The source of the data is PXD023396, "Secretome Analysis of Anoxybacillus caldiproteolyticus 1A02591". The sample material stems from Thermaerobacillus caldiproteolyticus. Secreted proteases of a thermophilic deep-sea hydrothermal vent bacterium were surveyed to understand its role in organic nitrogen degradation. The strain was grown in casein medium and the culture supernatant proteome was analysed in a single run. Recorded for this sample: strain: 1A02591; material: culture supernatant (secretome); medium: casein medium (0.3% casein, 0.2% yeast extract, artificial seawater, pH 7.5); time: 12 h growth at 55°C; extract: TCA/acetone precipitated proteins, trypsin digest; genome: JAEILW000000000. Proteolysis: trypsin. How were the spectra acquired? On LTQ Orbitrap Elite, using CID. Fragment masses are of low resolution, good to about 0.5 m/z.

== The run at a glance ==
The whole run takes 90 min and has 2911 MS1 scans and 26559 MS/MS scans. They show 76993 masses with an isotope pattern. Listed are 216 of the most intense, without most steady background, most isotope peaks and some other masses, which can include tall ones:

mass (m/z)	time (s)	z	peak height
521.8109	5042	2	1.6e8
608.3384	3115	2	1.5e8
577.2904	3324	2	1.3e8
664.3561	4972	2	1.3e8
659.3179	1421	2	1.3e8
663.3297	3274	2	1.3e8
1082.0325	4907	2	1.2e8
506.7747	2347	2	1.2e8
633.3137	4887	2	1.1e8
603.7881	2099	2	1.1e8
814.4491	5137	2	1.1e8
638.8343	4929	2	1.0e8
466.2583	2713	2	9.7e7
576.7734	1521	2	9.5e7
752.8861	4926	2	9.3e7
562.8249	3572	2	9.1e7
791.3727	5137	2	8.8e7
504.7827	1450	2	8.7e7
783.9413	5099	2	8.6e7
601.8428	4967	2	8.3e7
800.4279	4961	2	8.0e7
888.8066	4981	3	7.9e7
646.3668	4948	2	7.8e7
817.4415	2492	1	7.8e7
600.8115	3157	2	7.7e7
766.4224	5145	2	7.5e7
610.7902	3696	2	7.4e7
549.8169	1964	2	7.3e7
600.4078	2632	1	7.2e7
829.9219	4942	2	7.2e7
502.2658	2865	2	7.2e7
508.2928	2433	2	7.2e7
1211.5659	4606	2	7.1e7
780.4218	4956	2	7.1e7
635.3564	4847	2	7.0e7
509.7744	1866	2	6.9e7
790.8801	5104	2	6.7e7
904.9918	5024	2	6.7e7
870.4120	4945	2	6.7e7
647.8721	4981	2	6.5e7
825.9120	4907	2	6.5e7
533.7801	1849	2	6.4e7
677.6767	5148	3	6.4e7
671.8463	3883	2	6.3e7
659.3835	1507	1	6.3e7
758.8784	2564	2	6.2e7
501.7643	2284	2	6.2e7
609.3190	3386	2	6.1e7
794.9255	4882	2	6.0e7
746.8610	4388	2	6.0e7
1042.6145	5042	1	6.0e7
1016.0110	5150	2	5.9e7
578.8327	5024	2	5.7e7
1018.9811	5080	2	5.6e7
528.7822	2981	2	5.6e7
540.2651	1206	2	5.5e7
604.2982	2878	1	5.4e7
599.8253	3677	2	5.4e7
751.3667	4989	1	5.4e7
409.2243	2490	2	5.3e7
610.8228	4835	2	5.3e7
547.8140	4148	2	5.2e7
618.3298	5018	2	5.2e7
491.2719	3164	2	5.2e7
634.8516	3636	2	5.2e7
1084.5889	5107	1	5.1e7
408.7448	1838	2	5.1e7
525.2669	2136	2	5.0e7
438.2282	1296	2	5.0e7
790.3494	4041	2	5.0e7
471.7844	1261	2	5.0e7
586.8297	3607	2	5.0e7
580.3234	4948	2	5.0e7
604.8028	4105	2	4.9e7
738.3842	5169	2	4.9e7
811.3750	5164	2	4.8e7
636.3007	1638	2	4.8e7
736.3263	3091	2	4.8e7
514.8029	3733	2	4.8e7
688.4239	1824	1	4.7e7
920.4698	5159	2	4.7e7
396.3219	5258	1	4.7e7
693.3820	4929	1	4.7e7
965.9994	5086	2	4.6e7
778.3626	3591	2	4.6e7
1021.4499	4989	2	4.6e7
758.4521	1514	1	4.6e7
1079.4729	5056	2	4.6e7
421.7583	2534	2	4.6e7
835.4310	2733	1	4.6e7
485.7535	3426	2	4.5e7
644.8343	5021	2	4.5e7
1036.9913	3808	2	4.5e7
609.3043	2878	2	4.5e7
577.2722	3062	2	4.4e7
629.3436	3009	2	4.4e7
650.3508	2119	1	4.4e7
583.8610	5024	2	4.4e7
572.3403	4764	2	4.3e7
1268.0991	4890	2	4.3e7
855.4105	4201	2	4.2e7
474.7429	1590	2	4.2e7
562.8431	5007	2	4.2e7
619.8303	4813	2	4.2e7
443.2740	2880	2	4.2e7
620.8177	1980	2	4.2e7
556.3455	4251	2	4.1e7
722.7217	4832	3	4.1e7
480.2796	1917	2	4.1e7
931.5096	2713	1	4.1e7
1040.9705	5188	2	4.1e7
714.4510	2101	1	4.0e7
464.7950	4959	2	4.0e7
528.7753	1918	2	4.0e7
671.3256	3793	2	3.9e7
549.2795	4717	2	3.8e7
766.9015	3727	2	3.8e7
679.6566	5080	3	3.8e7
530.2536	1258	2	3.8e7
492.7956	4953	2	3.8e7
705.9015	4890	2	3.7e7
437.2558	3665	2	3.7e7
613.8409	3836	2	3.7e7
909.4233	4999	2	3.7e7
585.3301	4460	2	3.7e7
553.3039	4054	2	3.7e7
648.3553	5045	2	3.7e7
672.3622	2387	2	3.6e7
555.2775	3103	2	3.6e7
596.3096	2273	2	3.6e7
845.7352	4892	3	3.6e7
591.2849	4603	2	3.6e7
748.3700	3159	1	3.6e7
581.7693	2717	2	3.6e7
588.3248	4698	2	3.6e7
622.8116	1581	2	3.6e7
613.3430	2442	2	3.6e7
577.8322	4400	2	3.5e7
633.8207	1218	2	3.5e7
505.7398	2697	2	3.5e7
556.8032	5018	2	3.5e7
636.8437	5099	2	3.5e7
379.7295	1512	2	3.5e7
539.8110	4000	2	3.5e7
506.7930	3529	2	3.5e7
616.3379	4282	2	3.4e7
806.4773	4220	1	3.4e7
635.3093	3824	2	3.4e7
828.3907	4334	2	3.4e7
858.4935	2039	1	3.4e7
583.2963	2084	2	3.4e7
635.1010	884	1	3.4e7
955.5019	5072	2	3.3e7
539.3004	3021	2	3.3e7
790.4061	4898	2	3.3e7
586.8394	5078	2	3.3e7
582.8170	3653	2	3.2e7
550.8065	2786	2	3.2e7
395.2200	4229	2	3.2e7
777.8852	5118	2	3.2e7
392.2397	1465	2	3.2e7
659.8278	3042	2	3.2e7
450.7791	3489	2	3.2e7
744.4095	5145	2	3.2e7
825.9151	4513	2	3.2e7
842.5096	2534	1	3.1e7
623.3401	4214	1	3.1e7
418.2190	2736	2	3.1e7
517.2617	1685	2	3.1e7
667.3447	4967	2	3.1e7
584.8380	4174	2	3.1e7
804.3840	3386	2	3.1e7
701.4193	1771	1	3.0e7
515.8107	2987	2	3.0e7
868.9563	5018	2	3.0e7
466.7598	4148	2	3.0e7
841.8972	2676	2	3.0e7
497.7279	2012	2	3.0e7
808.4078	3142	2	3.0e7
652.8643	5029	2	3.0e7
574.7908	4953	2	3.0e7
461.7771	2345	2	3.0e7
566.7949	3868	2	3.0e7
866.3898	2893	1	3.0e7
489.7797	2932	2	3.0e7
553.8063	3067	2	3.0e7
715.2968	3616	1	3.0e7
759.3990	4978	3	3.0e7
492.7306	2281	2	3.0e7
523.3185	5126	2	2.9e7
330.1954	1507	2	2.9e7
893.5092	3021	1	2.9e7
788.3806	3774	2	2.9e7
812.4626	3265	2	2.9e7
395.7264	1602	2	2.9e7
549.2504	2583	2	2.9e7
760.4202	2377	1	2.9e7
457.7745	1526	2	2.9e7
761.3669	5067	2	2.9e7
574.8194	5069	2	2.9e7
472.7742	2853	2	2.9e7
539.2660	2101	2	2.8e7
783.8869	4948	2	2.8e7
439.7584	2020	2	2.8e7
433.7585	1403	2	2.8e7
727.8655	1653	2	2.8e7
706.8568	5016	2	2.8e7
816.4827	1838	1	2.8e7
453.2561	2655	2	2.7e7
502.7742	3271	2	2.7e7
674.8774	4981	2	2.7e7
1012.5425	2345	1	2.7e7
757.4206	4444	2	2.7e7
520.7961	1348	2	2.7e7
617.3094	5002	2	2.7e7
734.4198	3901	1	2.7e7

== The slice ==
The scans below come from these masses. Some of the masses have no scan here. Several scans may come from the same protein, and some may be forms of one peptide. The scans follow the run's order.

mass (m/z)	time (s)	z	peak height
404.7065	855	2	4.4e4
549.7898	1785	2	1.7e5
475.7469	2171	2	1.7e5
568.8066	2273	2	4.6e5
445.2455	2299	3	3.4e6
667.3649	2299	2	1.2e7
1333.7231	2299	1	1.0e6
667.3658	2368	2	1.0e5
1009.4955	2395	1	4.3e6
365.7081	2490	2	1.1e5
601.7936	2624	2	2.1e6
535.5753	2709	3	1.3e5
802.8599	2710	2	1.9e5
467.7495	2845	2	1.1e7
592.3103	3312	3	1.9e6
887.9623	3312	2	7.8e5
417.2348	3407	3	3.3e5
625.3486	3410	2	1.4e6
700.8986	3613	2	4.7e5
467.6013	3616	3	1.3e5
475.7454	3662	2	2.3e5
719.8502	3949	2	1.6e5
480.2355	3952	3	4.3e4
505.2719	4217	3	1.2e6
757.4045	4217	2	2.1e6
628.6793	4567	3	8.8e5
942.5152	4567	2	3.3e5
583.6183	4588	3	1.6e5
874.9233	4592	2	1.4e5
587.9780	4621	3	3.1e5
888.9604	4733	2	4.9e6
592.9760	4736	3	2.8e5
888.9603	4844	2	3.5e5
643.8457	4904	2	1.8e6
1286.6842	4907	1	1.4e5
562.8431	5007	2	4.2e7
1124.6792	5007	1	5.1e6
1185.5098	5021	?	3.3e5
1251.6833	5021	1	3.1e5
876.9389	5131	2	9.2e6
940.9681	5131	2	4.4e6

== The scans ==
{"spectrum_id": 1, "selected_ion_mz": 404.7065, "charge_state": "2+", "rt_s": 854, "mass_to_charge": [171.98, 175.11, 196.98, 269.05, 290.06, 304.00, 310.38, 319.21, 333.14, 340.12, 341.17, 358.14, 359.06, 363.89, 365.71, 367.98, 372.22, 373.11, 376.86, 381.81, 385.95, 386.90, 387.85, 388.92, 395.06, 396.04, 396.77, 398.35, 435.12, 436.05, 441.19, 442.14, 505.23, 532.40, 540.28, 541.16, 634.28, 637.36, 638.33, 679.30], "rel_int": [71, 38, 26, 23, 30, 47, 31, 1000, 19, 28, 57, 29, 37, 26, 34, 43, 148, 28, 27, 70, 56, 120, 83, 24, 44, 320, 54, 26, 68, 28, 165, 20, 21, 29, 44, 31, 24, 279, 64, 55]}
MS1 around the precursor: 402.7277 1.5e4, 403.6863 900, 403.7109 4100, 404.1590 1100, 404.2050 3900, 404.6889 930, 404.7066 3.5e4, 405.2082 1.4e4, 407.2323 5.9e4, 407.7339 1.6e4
Ranking:
- GNPVHER, very strong, 98%
Peak labels: 171.98: b2; 175.11: y1; 269.05: b3; 319.21: y5 2+; 396.04: precursor-H2O 2+; 441.19: y3; 442.14: y3 iso1; 505.23: b5; 540.28: y4; 634.28: b6; 637.36: y5; 638.33: y5 iso1

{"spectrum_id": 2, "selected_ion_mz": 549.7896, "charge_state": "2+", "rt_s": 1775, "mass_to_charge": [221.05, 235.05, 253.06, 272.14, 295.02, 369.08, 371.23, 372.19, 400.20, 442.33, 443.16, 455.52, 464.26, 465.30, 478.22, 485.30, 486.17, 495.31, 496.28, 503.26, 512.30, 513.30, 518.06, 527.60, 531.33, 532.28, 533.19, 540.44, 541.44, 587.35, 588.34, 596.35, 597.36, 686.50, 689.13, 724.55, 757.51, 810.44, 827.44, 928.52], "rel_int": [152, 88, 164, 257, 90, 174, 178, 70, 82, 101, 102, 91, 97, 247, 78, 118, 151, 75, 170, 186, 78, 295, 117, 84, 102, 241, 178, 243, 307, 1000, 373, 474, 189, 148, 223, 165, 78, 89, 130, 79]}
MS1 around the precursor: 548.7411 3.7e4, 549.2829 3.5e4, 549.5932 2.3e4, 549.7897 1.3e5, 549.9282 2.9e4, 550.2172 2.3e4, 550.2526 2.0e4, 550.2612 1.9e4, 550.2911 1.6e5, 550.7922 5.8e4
Ranking:
- AVANM[Oxidation]PGAVPR, very strong, 99%
Peak labels: 272.14: y2; 371.23: y3; 442.33: y4; 485.30: b5-H2O; 486.17: b5-NH3; 503.26: b5; 596.35: y6; 597.36: y6 iso1; 810.44: b9-NH3; 827.44: b9; 928.52: y9

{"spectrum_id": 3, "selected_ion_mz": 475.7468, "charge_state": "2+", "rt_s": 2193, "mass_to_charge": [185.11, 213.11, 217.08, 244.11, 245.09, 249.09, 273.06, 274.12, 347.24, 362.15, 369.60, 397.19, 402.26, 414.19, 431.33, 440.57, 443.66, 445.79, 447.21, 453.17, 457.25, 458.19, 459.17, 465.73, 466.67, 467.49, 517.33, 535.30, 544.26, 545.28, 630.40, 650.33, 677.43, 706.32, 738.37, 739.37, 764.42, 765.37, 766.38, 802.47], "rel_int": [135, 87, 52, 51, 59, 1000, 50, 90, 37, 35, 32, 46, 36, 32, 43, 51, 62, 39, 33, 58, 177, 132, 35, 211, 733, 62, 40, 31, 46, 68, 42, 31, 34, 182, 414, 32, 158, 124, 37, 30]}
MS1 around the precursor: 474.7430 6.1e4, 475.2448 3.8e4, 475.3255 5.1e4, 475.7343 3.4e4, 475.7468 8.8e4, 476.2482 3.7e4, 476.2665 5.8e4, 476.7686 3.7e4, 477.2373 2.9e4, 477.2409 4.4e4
Ranking: not identified

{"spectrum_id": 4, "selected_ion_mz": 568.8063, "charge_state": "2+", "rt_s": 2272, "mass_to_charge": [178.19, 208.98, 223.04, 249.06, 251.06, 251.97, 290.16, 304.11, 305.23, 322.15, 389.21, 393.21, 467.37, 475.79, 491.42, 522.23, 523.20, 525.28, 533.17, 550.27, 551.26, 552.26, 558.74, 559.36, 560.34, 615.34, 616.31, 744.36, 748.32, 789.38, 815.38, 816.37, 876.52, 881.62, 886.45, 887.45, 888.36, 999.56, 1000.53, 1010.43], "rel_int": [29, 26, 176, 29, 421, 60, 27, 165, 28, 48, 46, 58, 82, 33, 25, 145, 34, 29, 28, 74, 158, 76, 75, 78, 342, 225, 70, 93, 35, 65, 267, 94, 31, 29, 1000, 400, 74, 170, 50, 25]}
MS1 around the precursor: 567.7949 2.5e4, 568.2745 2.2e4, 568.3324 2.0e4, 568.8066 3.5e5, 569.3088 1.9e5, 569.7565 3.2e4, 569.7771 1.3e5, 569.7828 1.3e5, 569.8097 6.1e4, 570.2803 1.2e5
Ranking:
- HLAAEPELTR, very strong, 99%
Peak labels: 223.04: a2; 251.06: b2; 304.11: b3-H2O; 322.15: b3; 389.21: y3; 393.21: b4; 522.23: b5; 523.20: b5 iso1; 615.34: y5; 616.31: y5 iso1; 744.36: y6; 748.32: b7; 815.38: y7; 816.37: y7 iso1; 886.45: y8; 887.45: y8 iso1; 999.56: y9; 1000.53: y9 iso1

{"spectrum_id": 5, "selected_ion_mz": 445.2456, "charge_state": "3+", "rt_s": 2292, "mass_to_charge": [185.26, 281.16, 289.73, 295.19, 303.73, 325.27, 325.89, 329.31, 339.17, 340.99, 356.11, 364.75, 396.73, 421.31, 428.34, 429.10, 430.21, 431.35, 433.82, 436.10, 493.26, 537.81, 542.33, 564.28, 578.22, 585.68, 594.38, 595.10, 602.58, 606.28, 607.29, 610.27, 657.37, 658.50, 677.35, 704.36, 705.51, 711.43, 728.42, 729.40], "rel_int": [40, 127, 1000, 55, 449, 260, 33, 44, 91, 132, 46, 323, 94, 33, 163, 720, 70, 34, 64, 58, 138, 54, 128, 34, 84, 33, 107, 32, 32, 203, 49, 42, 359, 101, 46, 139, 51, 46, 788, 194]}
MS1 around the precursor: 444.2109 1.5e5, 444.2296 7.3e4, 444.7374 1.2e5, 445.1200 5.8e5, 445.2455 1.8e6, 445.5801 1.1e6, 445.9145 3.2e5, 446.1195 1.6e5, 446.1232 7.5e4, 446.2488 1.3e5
Ranking:
- GVHQAIADNPALK, very strong, 99%
Peak labels: 303.73: b6 2+; 329.31: y6 2+; 339.17: b7 2+; 364.75: y7 2+; 396.73: b8 2+; 421.31: y8 2+; 428.34: y4; 493.26: b5; 537.81: b11 2+; 542.33: y5; 594.38: b12 2+; 606.28: b6; 607.29: b6 iso1; 657.37: y6; 658.50: y6 iso1; 677.35: b7; 728.42: y7; 729.40: y7 iso1

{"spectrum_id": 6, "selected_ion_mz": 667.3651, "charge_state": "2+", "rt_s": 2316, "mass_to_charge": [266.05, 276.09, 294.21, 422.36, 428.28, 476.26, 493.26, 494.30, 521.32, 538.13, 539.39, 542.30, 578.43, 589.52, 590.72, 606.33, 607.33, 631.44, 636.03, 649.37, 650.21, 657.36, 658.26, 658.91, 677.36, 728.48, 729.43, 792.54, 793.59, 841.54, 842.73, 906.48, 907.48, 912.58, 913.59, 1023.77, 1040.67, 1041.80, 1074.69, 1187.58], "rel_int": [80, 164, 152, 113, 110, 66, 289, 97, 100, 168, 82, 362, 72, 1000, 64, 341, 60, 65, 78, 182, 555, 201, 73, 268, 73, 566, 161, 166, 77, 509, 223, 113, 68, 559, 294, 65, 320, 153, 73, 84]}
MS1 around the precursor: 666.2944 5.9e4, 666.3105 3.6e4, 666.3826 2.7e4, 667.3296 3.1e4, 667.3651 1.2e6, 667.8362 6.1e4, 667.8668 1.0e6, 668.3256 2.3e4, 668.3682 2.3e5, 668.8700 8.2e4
Same neutral mass as scan 5, in a different charge state and at about the same time. Shared peaks include scan 5's b5, b6, b7, y4, y5, y6 and y7.
Ranking:
- GVHQAIADNPALK, very strong, 99%
Peak labels: 276.09: b3-H2O; 294.21: b3; 422.36: b4; 428.28: y4; 476.26: b5-NH3; 493.26: b5; 494.30: b5 iso1; 542.30: y5; 578.43: a6; 589.52: y11 2+; 606.33: b6; 607.33: b6 iso1; 657.36: y6; 658.26: y6 iso1; 677.36: b7; 728.48: y7; 729.43: y7 iso1; 792.54: b8; 793.59: b8 iso1; 841.54: y8; 842.73: y8 iso1; 906.48: b9; 907.48: b9 iso1; 912.58: y9; 913.59: y9 iso1; 1040.67: y10; 1041.80: y10 iso1; 1074.69: b11; 1187.58: b12

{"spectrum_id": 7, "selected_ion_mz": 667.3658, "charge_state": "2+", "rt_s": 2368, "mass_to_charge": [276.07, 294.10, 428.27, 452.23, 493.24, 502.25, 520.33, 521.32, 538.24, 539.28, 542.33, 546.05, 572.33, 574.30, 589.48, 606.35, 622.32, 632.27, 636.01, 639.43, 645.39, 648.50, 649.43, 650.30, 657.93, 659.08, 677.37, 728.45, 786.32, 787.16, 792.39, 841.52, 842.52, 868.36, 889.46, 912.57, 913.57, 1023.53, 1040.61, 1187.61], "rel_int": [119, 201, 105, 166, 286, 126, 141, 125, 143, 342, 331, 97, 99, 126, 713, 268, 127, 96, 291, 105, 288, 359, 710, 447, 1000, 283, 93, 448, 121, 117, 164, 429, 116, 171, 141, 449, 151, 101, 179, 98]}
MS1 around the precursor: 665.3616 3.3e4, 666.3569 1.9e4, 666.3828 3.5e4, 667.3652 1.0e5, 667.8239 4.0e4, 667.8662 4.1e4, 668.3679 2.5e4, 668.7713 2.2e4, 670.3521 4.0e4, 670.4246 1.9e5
Same precursor as scan 6. Shared peaks include scan 6's b12, y4, y5, y7, y8, y9, y10 and y11 2+.
Ranking:
- GVHQAIADNPALK, very strong, 99%
Peak labels: 276.07: b3-H2O; 294.10: b3; 428.27: y4; 493.24: b5; 502.25: b10 2+; 542.33: y5; 589.48: y11 2+; 606.35: b6; 657.93: precursor-H2O 2+; 677.37: b7; 728.45: y7; 792.39: b8; 841.52: y8; 842.52: y8 iso1; 889.46: b9-NH3; 912.57: y9; 913.57: y9 iso1; 1023.53: y10-NH3; 1040.61: y10; 1187.61: b12

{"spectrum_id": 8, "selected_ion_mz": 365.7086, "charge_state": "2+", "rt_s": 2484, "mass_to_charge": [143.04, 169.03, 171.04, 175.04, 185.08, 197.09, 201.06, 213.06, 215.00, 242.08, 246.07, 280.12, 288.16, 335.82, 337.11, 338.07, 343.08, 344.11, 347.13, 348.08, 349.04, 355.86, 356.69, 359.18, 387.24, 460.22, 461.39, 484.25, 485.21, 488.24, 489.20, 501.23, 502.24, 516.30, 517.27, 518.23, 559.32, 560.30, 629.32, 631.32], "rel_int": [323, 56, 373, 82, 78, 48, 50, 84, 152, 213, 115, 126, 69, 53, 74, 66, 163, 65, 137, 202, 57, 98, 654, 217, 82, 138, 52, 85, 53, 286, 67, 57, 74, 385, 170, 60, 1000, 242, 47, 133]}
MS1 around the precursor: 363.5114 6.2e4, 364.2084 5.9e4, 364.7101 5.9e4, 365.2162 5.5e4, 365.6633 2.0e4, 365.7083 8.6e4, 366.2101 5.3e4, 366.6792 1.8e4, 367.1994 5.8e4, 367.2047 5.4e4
Ranking: unknown

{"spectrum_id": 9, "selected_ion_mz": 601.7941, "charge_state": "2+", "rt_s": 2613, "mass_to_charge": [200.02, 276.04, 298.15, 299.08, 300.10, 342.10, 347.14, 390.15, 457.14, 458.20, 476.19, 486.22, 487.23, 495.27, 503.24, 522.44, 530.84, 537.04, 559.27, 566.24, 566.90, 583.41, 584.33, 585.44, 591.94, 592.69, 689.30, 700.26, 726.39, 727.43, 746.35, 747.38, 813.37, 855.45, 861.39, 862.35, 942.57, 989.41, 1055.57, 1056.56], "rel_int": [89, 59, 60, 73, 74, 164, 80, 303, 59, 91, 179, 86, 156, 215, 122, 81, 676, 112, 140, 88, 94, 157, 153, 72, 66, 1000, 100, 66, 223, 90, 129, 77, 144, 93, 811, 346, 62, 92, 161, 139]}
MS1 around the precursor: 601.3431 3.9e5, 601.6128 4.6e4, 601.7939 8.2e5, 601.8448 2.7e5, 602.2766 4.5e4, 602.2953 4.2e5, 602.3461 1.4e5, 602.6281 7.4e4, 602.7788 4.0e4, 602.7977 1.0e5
Ranking: no peptide assigned

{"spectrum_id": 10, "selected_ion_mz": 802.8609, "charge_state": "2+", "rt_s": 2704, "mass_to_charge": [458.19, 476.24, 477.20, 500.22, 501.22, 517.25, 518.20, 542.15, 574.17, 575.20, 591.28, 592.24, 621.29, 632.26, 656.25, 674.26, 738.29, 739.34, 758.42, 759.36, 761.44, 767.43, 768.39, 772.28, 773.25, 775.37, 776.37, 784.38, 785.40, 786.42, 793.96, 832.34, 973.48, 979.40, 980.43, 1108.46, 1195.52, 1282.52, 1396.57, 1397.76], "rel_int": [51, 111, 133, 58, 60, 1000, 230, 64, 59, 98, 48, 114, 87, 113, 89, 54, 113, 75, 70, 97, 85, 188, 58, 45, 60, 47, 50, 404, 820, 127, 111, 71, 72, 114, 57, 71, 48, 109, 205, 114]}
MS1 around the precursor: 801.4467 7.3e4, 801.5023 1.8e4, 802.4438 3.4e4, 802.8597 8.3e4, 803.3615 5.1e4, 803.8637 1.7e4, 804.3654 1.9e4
Ranking:
- AHNSSEFAEMAGTPR, very strong, 99%
Peak labels: 501.22: y5; 632.26: y6; 758.42: y14-H2O 2+; 761.44: y7; 767.43: y14 2+; 773.25: b7; 793.96: precursor-H2O 2+; 832.34: y8; 973.48: b9; 979.40: y9; 980.43: y9 iso1; 1108.46: y10; 1195.52: y11; 1282.52: y12; 1396.57: y13; 1397.76: y13 iso1

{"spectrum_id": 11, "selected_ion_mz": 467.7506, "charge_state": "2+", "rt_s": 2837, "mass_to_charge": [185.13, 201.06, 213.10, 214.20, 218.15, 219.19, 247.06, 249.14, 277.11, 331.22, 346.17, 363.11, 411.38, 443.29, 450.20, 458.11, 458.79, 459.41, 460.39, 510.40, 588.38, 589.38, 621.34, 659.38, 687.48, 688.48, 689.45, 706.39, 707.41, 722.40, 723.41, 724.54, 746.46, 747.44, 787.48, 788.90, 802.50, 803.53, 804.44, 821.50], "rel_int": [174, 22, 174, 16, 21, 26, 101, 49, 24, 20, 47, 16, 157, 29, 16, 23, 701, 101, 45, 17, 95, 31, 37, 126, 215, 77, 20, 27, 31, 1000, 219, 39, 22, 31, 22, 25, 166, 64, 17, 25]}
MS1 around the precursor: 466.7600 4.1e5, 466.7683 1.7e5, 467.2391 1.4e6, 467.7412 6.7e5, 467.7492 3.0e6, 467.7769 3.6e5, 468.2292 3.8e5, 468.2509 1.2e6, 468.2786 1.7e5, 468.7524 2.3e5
Ranking:
- LVTEDMVK, weak, 60%
Peak labels: 185.13: a2; 213.10: b2; 247.06: y4 2+; 411.38: y7 2+; 443.29: b4; 458.79: precursor-H2O 2+; 621.34: y5; 722.40: y6; 723.41: y6 iso1; 821.50: y7

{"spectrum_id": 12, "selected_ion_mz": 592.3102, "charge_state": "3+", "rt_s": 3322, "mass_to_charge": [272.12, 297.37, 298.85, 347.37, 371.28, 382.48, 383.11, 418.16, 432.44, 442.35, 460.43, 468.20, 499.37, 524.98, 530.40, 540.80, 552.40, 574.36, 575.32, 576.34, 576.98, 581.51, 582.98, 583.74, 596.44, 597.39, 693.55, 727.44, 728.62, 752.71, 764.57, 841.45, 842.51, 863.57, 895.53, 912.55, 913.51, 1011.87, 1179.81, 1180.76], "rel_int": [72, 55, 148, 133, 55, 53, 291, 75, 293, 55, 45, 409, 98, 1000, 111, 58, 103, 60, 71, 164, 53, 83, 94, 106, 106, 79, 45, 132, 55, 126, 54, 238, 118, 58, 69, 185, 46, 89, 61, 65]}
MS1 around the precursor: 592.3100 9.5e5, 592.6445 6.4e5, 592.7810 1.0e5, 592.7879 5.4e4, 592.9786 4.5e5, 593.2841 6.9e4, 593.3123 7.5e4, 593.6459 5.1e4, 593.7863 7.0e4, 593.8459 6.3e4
Against scan 2, the neutral mass is about 676.34 Da heavier. Recurring here: scan 2's y2, y3, y4 and y6. Moved by the same mass: scan 2's b5 to 1179.81 (b11 here).
Ranking:
- HGVVHYAVANMPGAVPR, very strong, 99%
Peak labels: 272.12: y2; 298.85: y6 2+; 347.37: b6 2+; 371.28: y3; 383.11: b7 2+; 432.44: b8 2+; 442.35: y4; 468.20: b9 2+; 499.37: y5; 524.98: b10 2+; 530.40: b5; 581.51: b11-H2O 2+; 596.44: y6; 693.55: b6; 727.44: y7; 728.62: y7 iso1; 752.71: b15 2+; 764.57: b7; 841.45: y8; 842.51: y8 iso1; 863.57: b8; 895.53: y9-NH3; 912.55: y9; 913.51: y9 iso1; 1179.81: b11

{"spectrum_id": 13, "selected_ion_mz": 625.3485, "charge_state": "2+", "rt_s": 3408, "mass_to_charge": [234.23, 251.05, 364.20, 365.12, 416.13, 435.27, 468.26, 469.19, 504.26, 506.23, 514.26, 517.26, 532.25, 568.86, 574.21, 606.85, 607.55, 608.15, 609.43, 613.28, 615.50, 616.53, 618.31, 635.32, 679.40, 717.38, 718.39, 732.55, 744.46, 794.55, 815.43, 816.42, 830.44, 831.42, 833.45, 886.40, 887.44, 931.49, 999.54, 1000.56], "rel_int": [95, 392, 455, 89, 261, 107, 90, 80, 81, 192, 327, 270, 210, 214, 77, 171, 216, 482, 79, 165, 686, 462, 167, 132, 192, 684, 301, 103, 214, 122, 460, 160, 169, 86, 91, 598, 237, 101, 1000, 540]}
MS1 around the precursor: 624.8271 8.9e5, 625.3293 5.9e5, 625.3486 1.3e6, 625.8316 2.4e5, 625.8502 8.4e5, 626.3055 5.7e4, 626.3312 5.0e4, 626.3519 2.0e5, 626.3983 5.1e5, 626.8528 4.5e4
Compared with scan 4, this peptide measures about 113.08 Da heavier. The peaks in common include that scan's y5, y6, y7, y8 and y9. Shifted by that mass: that scan's b2 to 364.20 (b3 here), b3 to 435.27 (b4 here), b4 to 506.23 (b5 here), b5 to 635.32 (b6 here).
Ranking:
- LHLAAEPELTR, very strong, 99%
Peak labels: 251.05: b2; 364.20: b3; 365.12: b3 iso1; 435.27: b4; 506.23: b5; 568.86: y10 2+; 615.50: y5; 635.32: b6; 732.55: b7; 744.46: y6; 815.43: y7; 816.42: y7 iso1; 833.45: a8; 886.40: y8; 887.44: y8 iso1; 999.54: y9; 1000.56: y9 iso1

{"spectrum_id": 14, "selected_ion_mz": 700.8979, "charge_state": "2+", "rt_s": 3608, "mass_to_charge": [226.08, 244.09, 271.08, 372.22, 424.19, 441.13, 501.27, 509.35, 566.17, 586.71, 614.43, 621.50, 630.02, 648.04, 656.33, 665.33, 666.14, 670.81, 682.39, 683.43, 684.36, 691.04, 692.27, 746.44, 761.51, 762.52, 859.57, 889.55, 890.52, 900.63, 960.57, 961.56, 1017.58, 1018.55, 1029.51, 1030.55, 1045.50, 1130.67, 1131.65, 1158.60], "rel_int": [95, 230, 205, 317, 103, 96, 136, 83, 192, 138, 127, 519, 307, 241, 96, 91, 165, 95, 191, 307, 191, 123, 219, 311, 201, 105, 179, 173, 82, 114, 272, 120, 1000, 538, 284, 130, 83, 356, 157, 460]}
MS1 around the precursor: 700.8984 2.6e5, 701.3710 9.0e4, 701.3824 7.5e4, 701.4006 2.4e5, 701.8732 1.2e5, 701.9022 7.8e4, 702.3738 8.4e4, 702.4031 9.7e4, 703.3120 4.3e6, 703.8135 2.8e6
Ranking:
- AAQIGAQFLEKPK, very strong, 99%
Peak labels: 226.08: y2-H2O; 244.09: y2; 271.08: b3; 372.22: y3; 424.19: b5-NH3; 441.13: b5; 501.27: y4; 509.35: y9 2+; 614.43: y5; 630.02: y11 2+; 665.33: y12 2+; 761.51: y6; 762.52: y6 iso1; 889.55: y7; 890.52: y7 iso1; 900.63: b9; 960.57: y8; 961.56: y8 iso1; 1017.58: y9; 1018.55: y9 iso1; 1029.51: b10; 1030.55: b10 iso1; 1130.67: y10; 1131.65: y10 iso1

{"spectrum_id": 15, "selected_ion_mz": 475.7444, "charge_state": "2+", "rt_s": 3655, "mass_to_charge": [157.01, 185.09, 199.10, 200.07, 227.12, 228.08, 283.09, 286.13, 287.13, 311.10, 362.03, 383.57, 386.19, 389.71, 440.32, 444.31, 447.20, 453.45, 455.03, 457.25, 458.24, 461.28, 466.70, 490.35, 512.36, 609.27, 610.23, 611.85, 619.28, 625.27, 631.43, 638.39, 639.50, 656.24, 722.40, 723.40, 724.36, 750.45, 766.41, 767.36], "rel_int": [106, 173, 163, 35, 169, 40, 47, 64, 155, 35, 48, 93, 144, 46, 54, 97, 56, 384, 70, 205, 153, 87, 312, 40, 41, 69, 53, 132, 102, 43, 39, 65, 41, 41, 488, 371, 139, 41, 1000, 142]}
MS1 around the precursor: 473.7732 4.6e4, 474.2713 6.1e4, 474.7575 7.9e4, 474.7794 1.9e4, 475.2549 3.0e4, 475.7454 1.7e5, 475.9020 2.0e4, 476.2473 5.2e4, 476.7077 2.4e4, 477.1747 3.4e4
Ranking:
- ALFDEEVK, moderate, 70%
Peak labels: 157.01: a2; 185.09: b2; 383.57: y6 2+; 440.32: y7 2+; 447.20: b4; 466.70: precursor-H2O 2+; 619.28: y5; 766.41: y6; 767.36: y6 iso1

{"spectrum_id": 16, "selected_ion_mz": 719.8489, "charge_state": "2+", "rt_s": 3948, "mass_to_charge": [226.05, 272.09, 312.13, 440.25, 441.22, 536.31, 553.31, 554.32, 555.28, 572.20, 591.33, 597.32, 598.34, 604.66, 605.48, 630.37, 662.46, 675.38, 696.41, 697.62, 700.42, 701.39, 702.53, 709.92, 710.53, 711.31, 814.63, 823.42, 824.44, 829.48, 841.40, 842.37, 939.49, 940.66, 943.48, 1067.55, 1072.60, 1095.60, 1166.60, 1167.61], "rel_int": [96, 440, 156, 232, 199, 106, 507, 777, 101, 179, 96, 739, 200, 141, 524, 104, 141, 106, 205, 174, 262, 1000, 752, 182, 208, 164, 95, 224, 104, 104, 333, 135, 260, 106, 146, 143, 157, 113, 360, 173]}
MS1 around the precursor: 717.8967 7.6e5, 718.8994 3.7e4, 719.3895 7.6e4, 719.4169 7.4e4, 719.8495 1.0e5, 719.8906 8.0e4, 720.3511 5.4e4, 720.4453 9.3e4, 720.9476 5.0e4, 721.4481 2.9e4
Ranking:
- DNHEELNLEGLR, strong, 90%
Peak labels: 605.48: y10 2+; 662.46: y11 2+; 701.39: y6; 814.63: y7; 943.48: y8; 1072.60: y9

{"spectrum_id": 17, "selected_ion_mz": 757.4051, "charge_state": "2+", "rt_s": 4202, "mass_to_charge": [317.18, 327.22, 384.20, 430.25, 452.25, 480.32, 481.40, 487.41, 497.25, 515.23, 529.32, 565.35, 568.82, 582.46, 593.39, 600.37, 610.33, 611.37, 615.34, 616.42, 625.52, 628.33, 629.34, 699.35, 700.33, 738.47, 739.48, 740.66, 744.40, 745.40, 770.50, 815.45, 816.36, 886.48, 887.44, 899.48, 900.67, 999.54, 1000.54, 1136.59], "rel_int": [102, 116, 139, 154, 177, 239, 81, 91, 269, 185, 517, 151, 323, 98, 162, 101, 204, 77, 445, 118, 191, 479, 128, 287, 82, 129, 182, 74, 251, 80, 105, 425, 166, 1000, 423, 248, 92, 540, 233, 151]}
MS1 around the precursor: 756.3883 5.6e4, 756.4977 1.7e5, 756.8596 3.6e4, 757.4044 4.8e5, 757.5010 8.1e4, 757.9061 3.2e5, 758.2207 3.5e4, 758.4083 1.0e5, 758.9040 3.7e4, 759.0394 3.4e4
Relative to scan 13, the neutral mass is about 264.11 Da heavier. Shared peaks include that scan's y5, y6, y7, y8, y9 and y10 2+. Moved by the same mass: that scan's b2 to 515.23 (b4 here), b3 to 628.33 (b5 here), b4 to 699.35 (b6 here), b5 to 770.50 (b7 here), b6 to 899.48 (b8 here).
Ranking:
- TYLHLAAEPELTR, very strong, 99%
Peak labels: 497.25: b4-H2O; 515.23: b4; 568.82: y10 2+; 600.37: a5; 610.33: b5-H2O; 611.37: b5-H2O iso1; 615.34: y5; 616.42: y5 iso1; 625.52: y11 2+; 628.33: b5; 629.34: b5 iso1; 699.35: b6; 700.33: b6 iso1; 744.40: y6; 745.40: y6 iso1; 770.50: b7; 815.45: y7; 816.36: y7 iso1; 886.48: y8; 887.44: y8 iso1; 899.48: b8; 900.67: b8 iso1; 999.54: y9; 1000.54: y9 iso1; 1136.59: y10

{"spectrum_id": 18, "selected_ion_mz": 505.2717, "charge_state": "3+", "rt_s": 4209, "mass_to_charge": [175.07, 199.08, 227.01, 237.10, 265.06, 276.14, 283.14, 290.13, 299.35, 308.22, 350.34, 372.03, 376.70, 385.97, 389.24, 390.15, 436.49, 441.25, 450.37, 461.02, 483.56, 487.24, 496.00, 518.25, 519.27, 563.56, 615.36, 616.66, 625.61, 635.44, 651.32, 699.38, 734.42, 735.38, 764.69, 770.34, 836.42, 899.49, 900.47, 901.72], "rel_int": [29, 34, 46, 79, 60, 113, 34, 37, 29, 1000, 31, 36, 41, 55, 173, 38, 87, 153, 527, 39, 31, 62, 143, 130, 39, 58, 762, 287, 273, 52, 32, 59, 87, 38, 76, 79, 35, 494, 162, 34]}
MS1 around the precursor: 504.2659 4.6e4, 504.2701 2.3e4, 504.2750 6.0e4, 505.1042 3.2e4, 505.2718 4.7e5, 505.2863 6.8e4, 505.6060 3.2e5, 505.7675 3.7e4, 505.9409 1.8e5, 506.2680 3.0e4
Same neutral mass as scan 17, in a different charge state and at about the same time. Recurring here: that scan's b6, b7, b8, y5 and y11 2+.
Ranking:
- TYLHLAAEPELTR, very strong, 99%
Peak labels: 175.07: y1; 237.10: a2; 265.06: b2; 276.14: y2; 308.22: y5 2+; 376.70: b7-H2O 2+; 389.24: y3; 390.15: y3 iso1; 441.25: b8-H2O 2+; 450.37: b8 2+; 487.24: a4; 518.25: y4; 519.27: y4 iso1; 615.36: y5; 616.66: y11-H2O 2+ or y11-NH3 2+; 625.61: y11 2+; 699.38: b6; 770.34: b7; 899.49: b8; 900.47: b8 iso1

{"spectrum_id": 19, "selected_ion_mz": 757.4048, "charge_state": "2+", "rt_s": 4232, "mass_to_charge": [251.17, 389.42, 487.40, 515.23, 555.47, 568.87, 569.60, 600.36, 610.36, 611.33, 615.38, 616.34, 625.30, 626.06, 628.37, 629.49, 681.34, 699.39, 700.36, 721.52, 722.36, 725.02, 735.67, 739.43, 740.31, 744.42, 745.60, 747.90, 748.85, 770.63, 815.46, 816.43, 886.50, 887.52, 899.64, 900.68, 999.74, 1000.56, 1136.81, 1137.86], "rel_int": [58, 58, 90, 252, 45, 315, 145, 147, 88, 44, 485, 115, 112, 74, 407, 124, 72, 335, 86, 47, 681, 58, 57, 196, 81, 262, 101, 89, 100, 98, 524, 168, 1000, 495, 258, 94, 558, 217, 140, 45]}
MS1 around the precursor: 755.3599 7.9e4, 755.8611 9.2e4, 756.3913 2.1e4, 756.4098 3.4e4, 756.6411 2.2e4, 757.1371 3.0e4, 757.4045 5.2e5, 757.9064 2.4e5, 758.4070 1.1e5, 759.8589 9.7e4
Same precursor as scan 17. Shared peaks include that scan's y5, y6, y7, y8, y9, y10, y10 2+ and y11 2+.
Ranking:
- TYLHLAAEPELTR, very strong, 99%
Peak labels: 389.42: y3; 487.40: a4; 515.23: b4; 568.87: y10 2+; 600.36: a5; 610.36: b5-H2O; 615.38: y5; 616.34: y5 iso1; 625.30: y11 2+; 628.37: b5; 629.49: b5 iso1; 681.34: b6-H2O; 699.39: b6; 700.36: b6 iso1; 744.42: y6; 745.60: y6 iso1; 815.46: y7; 816.43: y7 iso1; 886.50: y8; 887.52: y8 iso1; 899.64: b8; 900.68: b8 iso1; 999.74: y9; 1000.56: y9 iso1; 1136.81: y10; 1137.86: y10 iso1

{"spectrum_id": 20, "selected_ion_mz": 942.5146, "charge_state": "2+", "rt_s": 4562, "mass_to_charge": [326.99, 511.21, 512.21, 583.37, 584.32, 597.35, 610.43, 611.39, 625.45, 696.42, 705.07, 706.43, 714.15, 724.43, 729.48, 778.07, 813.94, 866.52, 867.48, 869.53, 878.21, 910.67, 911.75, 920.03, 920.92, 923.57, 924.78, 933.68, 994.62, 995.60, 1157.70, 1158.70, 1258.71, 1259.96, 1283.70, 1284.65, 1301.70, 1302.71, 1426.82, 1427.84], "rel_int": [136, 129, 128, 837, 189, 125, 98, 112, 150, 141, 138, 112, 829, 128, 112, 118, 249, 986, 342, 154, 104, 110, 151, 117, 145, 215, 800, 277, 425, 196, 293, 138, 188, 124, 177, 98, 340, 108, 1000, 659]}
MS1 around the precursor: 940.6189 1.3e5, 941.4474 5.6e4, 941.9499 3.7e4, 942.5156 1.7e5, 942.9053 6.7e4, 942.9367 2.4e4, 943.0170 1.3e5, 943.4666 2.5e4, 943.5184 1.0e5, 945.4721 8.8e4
Ranking:
- EQSLPATYKPADLVVPR, very strong, 99%
Peak labels: 583.37: y5; 584.32: y5 iso1; 705.07: y13-H2O 2+; 714.15: y13 2+; 813.94: y15 2+; 866.52: y8; 867.48: y8 iso1; 878.21: y16 2+; 933.68: precursor-H2O 2+; 994.62: y9; 995.60: y9 iso1; 1157.70: y10; 1158.70: y10 iso1; 1258.71: y11; 1283.70: b12-H2O; 1301.70: b12; 1302.71: b12 iso1; 1426.82: y13; 1427.84: y13 iso1

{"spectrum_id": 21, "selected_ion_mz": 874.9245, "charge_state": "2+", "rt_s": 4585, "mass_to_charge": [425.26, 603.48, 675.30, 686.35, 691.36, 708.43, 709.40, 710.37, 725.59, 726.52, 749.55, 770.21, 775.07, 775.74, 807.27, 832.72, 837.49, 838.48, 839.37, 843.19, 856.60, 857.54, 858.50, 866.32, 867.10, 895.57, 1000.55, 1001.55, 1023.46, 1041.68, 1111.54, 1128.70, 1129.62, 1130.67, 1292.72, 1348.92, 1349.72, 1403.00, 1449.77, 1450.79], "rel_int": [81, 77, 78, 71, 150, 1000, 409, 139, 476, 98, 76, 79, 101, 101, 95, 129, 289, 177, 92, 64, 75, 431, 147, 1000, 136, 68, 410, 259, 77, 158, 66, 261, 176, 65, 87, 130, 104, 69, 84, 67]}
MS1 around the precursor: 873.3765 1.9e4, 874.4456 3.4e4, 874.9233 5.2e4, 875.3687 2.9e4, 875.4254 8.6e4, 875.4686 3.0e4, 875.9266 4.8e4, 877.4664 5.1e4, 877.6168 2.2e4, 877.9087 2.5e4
Ranking:
- EAVTGYQYEPWHLR, very strong, 99%
Peak labels: 425.26: y3; 603.48: b6-H2O; 675.30: y10 2+; 691.36: y5-NH3; 708.43: y5; 709.40: y5 iso1; 725.59: y11 2+; 749.55: b7; 775.07: y12 2+; 837.49: y6; 838.48: y6 iso1; 866.32: precursor-H2O 2+; 895.57: b8-NH3; 1000.55: y7; 1001.55: y7 iso1; 1023.46: b9-H2O; 1041.68: b9; 1111.54: y8-NH3; 1128.70: y8; 1129.62: y8 iso1; 1348.92: y10; 1349.72: y10 iso1; 1449.77: y11; 1450.79: y11 iso1

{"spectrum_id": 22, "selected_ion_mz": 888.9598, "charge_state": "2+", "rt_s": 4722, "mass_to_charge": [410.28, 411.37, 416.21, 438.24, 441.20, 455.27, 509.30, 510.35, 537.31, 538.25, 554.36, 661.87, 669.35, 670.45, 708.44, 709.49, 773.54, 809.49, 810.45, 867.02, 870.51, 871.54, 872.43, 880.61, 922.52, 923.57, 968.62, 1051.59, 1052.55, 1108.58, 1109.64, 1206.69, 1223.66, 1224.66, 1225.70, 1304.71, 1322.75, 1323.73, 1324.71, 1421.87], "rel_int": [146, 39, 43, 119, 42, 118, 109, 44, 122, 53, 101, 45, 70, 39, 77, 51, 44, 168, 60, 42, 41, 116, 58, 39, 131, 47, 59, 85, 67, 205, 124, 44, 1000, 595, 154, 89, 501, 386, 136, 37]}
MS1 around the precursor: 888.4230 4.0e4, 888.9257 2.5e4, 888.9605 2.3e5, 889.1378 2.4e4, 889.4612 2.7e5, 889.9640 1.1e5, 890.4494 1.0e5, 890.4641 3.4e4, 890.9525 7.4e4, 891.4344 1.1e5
Ranking:
- LGANVVN[Deamidated]GEITYEAVAR, very strong, 98%
Peak labels: 416.21: y4; 438.24: b5-NH3; 455.27: b5; 537.31: b6-NH3; 538.25: b6-NH3 iso1; 554.36: b6; 661.87: y12 2+; 669.35: b7; 670.45: b7 iso1; 809.49: y7; 810.45: y7 iso1; 922.52: y8; 923.57: y8 iso1; 968.62: b10; 1051.59: y9; 1108.58: y10; 1109.64: y10 iso1; 1206.69: y11-NH3; 1223.66: y11; 1224.66: y11 iso1; 1304.71: y12-H2O; 1322.75: y12; 1323.73: y12 iso1; 1421.87: y13

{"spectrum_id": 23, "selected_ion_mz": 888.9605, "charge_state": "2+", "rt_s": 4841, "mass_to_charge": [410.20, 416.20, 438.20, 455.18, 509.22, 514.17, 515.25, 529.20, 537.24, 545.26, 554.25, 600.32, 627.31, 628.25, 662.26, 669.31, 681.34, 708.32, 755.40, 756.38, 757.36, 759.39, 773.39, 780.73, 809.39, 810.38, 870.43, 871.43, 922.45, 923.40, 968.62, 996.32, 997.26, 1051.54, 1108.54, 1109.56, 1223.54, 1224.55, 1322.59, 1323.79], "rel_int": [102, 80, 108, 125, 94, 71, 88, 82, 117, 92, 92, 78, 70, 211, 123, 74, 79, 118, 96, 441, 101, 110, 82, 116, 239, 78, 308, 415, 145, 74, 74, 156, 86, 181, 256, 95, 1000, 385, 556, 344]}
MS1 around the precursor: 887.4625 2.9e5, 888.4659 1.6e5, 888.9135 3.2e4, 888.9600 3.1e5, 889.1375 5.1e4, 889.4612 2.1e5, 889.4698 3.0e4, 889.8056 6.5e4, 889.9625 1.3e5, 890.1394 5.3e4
Same precursor as scan 22, but 2 min later. Recurring here: that scan's y4, y7, y8, y9, y10, y11, y12 and y12 2+.
Ranking:
- LGANVVN[Deamidated]GEITYEAVAR, very strong, 99%
Peak labels: 416.20: y4; 438.20: b5-NH3; 455.18: b5; 537.24: b6-NH3; 545.26: y5; 554.25: b6; 662.26: y12 2+; 669.31: b7; 708.32: y6; 759.39: y14-H2O 2+; 809.39: y7; 810.38: y7 iso1; 922.45: y8; 923.40: y8 iso1; 968.62: b10; 1051.54: y9; 1108.54: y10; 1109.56: y10 iso1; 1223.54: y11; 1224.55: y11 iso1; 1322.59: y12; 1323.79: y12 iso1

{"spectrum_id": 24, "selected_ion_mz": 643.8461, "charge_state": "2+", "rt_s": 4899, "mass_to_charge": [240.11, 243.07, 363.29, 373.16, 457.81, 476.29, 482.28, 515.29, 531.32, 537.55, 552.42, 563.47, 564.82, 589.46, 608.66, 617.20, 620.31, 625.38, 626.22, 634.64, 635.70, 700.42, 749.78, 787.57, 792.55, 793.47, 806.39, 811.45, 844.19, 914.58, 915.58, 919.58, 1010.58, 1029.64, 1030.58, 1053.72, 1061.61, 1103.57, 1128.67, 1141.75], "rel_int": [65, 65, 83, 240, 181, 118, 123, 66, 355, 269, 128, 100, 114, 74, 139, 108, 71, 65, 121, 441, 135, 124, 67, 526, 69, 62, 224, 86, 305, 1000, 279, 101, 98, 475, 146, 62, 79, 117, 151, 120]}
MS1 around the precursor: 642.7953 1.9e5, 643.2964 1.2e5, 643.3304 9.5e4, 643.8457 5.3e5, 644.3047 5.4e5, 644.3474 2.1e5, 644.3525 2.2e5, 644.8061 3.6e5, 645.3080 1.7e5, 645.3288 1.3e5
Ranking:
- ASVDPDLLLESK, very strong, 99%
Peak labels: 240.11: b3-H2O; 363.29: y3; 373.16: b4; 457.81: y8 2+; 476.29: y4; 515.29: y9 2+; 564.82: y10 2+; 589.46: y5; 608.66: y11 2+; 634.64: precursor-H2O 2+; 811.45: b8; 914.58: y8; 915.58: y8 iso1; 1029.64: y9; 1030.58: y9 iso1; 1053.72: b10; 1128.67: y10

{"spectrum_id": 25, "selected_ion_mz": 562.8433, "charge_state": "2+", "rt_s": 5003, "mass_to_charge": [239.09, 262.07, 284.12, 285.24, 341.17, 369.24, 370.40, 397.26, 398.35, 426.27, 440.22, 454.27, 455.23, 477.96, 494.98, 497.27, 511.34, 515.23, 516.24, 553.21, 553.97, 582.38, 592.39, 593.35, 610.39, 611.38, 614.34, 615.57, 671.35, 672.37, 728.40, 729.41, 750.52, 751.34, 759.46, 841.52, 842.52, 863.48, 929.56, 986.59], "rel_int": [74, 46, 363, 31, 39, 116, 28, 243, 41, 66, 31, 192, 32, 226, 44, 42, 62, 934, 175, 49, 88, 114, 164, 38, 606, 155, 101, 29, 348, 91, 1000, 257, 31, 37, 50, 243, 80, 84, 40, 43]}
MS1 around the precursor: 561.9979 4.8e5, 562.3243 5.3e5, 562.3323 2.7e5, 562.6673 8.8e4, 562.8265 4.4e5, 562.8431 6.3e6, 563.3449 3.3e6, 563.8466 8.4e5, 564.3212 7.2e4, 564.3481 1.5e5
Ranking:
- GILLGGVPGVSR, very strong, 99%
Peak labels: 262.07: y2; 284.12: b3; 369.24: a4; 397.26: b4; 398.35: b4 iso1; 426.27: a5; 454.27: b5; 455.23: b5 iso1; 477.96: y10 2+; 497.27: y5-H2O; 511.34: b6; 515.23: y5; 516.24: y5 iso1; 553.97: precursor-H2O 2+; 582.38: a7; 592.39: b7-H2O; 610.39: b7; 611.38: b7 iso1; 614.34: y6; 671.35: y7; 672.37: y7 iso1; 728.40: y8; 729.41: y8 iso1; 841.52: y9; 842.52: y9 iso1; 863.48: b10

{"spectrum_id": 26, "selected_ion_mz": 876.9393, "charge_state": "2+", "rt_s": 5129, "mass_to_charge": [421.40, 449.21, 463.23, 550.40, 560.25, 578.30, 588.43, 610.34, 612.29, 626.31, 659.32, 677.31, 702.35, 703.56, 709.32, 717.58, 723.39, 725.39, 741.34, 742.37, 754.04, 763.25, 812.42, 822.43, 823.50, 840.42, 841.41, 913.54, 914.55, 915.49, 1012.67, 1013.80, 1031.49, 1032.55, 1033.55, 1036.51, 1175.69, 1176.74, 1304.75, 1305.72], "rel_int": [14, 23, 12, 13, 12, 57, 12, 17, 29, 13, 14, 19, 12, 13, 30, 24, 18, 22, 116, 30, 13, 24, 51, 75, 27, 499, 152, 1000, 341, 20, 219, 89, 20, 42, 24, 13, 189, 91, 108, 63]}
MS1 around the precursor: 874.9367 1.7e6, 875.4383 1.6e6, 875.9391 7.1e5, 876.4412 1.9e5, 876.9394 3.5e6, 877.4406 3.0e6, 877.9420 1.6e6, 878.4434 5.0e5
Ranking:
- DLGYEYVPVEQALEK, very strong, 99%
Peak labels: 449.21: b4; 560.25: b5-H2O; 578.30: b5; 717.58: y6; 723.39: b6-H2O; 725.39: y12-H2O 2+; 741.34: b6; 742.37: b6 iso1; 812.42: a7; 822.43: b7-H2O; 823.50: b7-H2O iso1; 840.42: b7; 841.41: b7 iso1; 913.54: y8; 914.55: y8 iso1; 1012.67: y9; 1013.80: y9 iso1; 1036.51: b9; 1175.69: y10; 1176.74: y10 iso1; 1304.75: y11; 1305.72: y11 iso1

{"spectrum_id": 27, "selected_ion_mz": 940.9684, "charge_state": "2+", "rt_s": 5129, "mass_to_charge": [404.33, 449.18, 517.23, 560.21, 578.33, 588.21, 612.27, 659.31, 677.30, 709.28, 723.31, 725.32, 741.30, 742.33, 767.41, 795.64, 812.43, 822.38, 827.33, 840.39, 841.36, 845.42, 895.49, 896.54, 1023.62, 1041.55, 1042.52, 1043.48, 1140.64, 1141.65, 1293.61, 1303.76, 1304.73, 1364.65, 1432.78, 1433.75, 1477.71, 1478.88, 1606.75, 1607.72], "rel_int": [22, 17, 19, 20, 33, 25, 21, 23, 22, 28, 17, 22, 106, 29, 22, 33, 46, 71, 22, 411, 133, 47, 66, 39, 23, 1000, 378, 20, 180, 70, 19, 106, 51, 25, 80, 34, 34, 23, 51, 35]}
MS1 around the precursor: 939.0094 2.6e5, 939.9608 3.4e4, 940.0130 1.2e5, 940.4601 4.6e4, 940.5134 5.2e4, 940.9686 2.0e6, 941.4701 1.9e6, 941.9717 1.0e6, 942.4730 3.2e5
Against scan 26, the neutral mass is about 128.06 Da heavier. Shared peaks include scan 26's b4, b5, b6 and b7. Moved by the same mass: that scan's y6 to 845.42 (y7 here), y8 to 1041.55 (y9 here), y9 to 1140.64 (y10 here), y10 to 1303.76 (y11 here), y11 to 1432.78 (y12 here).
Ranking:
- DLGYEYVPVEQALEKQ, very strong, 99%
Peak labels: 404.33: y3; 449.18: b4; 517.23: y4; 560.21: b5-H2O; 578.33: b5; 588.21: y5; 723.31: b6-H2O; 741.30: b6; 742.33: b6 iso1; 812.43: a7; 822.38: b7-H2O; 840.39: b7; 841.36: b7 iso1; 845.42: y7; 1023.62: y9-H2O; 1041.55: y9; 1042.52: y9 iso1; 1140.64: y10; 1141.65: y10 iso1; 1293.61: b11; 1303.76: y11; 1304.73: y11 iso1; 1364.65: b12; 1432.78: y12; 1433.75: y12 iso1; 1477.71: b13; 1478.88: b13 iso1; 1606.75: b14; 1607.72: b14 iso1

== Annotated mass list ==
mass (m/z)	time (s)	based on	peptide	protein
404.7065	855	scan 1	GNPVHER	homocysteine desulfhydrase (A0A7W0C047)
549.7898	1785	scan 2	AVANM[Oxidation]PGAVPR	Alanine dehydrogenase (A0A7V9Z5G0)
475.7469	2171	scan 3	unknown	-
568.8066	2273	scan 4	HLAAEPELTR	Alanine dehydrogenase (A0A7V9Z5G0)
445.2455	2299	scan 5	GVHQAIADNPALK	Alanine dehydrogenase (A0A7V9Z5G0)
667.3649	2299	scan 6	GVHQAIADNPALK	Alanine dehydrogenase (A0A7V9Z5G0)
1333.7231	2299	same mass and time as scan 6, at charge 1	GVHQAIADNPALK	Alanine dehydrogenase (A0A7V9Z5G0)
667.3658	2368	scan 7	GVHQAIADNPALK	Alanine dehydrogenase (A0A7V9Z5G0)
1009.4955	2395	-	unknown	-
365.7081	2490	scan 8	unknown	-
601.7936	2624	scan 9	unknown	-
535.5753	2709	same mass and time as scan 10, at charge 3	AHNSSEFAEMAGTPR	homocysteine desulfhydrase (A0A7W0C047)
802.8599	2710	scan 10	AHNSSEFAEMAGTPR	homocysteine desulfhydrase (A0A7W0C047)
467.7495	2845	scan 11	LVTEDMVK (uncertain)	Alanine dehydrogenase (A0A7V9Z5G0), if the peptide is right
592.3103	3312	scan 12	HGVVHYAVANMPGAVPR	Alanine dehydrogenase (A0A7V9Z5G0)
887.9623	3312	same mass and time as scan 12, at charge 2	HGVVHYAVANMPGAVPR	Alanine dehydrogenase (A0A7V9Z5G0)
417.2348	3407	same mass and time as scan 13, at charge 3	LHLAAEPELTR	Alanine dehydrogenase (A0A7V9Z5G0)
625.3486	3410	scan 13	LHLAAEPELTR	Alanine dehydrogenase (A0A7V9Z5G0)
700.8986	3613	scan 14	AAQIGAQFLEKPK	Alanine dehydrogenase (A0A7V9Z5G0)
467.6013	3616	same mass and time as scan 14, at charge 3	AAQIGAQFLEKPK	Alanine dehydrogenase (A0A7V9Z5G0)
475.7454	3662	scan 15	ALFDEEVK (uncertain)	D-alanyl-D-alanine carboxypeptidase (A0A7V9Z7F1), if the peptide is right
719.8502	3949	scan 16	DNHEELNLEGLR	homocysteine desulfhydrase (A0A7W0C047)
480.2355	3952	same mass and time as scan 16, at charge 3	DNHEELNLEGLR	homocysteine desulfhydrase (A0A7W0C047)
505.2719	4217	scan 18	TYLHLAAEPELTR	Alanine dehydrogenase (A0A7V9Z5G0)
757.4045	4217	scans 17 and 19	TYLHLAAEPELTR	Alanine dehydrogenase (A0A7V9Z5G0)
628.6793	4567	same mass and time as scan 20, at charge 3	EQSLPATYKPADLVVPR	D-alanyl-D-alanine carboxypeptidase (A0A7V9Z7F1)
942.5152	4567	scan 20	EQSLPATYKPADLVVPR	D-alanyl-D-alanine carboxypeptidase (A0A7V9Z7F1)
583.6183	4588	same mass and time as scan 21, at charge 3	EAVTGYQYEPWHLR	D-alanyl-D-alanine carboxypeptidase (A0A7V9Z7F1)
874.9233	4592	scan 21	EAVTGYQYEPWHLR	D-alanyl-D-alanine carboxypeptidase (A0A7V9Z7F1)
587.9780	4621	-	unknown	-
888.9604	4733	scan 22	LGANVVN[Deamidated]GEITYEAVAR	Alanine dehydrogenase (A0A7V9Z5G0)
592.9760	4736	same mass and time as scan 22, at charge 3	LGANVVN[Deamidated]GEITYEAVAR	Alanine dehydrogenase (A0A7V9Z5G0)
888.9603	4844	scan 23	LGANVVN[Deamidated]GEITYEAVAR	Alanine dehydrogenase (A0A7V9Z5G0)
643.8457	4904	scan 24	ASVDPDLLLESK	D-alanyl-D-alanine carboxypeptidase (A0A7V9Z7F1)
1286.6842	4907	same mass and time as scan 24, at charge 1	ASVDPDLLLESK	D-alanyl-D-alanine carboxypeptidase (A0A7V9Z7F1)
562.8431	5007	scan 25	GILLGGVPGVSR	Alanine dehydrogenase (A0A7V9Z5G0)
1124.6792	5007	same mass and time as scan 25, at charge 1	GILLGGVPGVSR	Alanine dehydrogenase (A0A7V9Z5G0)
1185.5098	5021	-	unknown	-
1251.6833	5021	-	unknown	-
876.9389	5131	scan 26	DLGYEYVPVEQALEK	Alanine dehydrogenase (A0A7V9Z5G0)
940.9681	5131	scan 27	DLGYEYVPVEQALEKQ	Alanine dehydrogenase (A0A7V9Z5G0)

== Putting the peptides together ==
- Scans 1, 10 and 16: 3 peptides of homocysteine desulfhydrase (HNR31_003105, A0A7W0C047, Thermaerobacillus caldiproteolyticus). These scans cover residues 5-16, 46-60 and 69-75 of its 401 residues.
- Scans 2, 4, 5, 6, 7, 12, 13, 14, 17, 18, 19, 22, 23, 25, 26 and 27: 11 peptides of Alanine dehydrogenase (HNR31_001177, A0A7V9Z5G0, Thermaerobacillus caldiproteolyticus). These scans cover residues 93-105, 140-152, 156-167, 291-307 and 328-373 of its 377 residues. Scan 11 may belong here too.
- Scans 20, 21 and 24: 3 peptides of D-alanyl-D-alanine carboxypeptidase (HNR31_002189, A0A7V9Z7F1, Thermaerobacillus caldiproteolyticus). These scans cover residues 64-75, 102-118 and 243-256 of its 283 residues. Scan 15 may belong here too.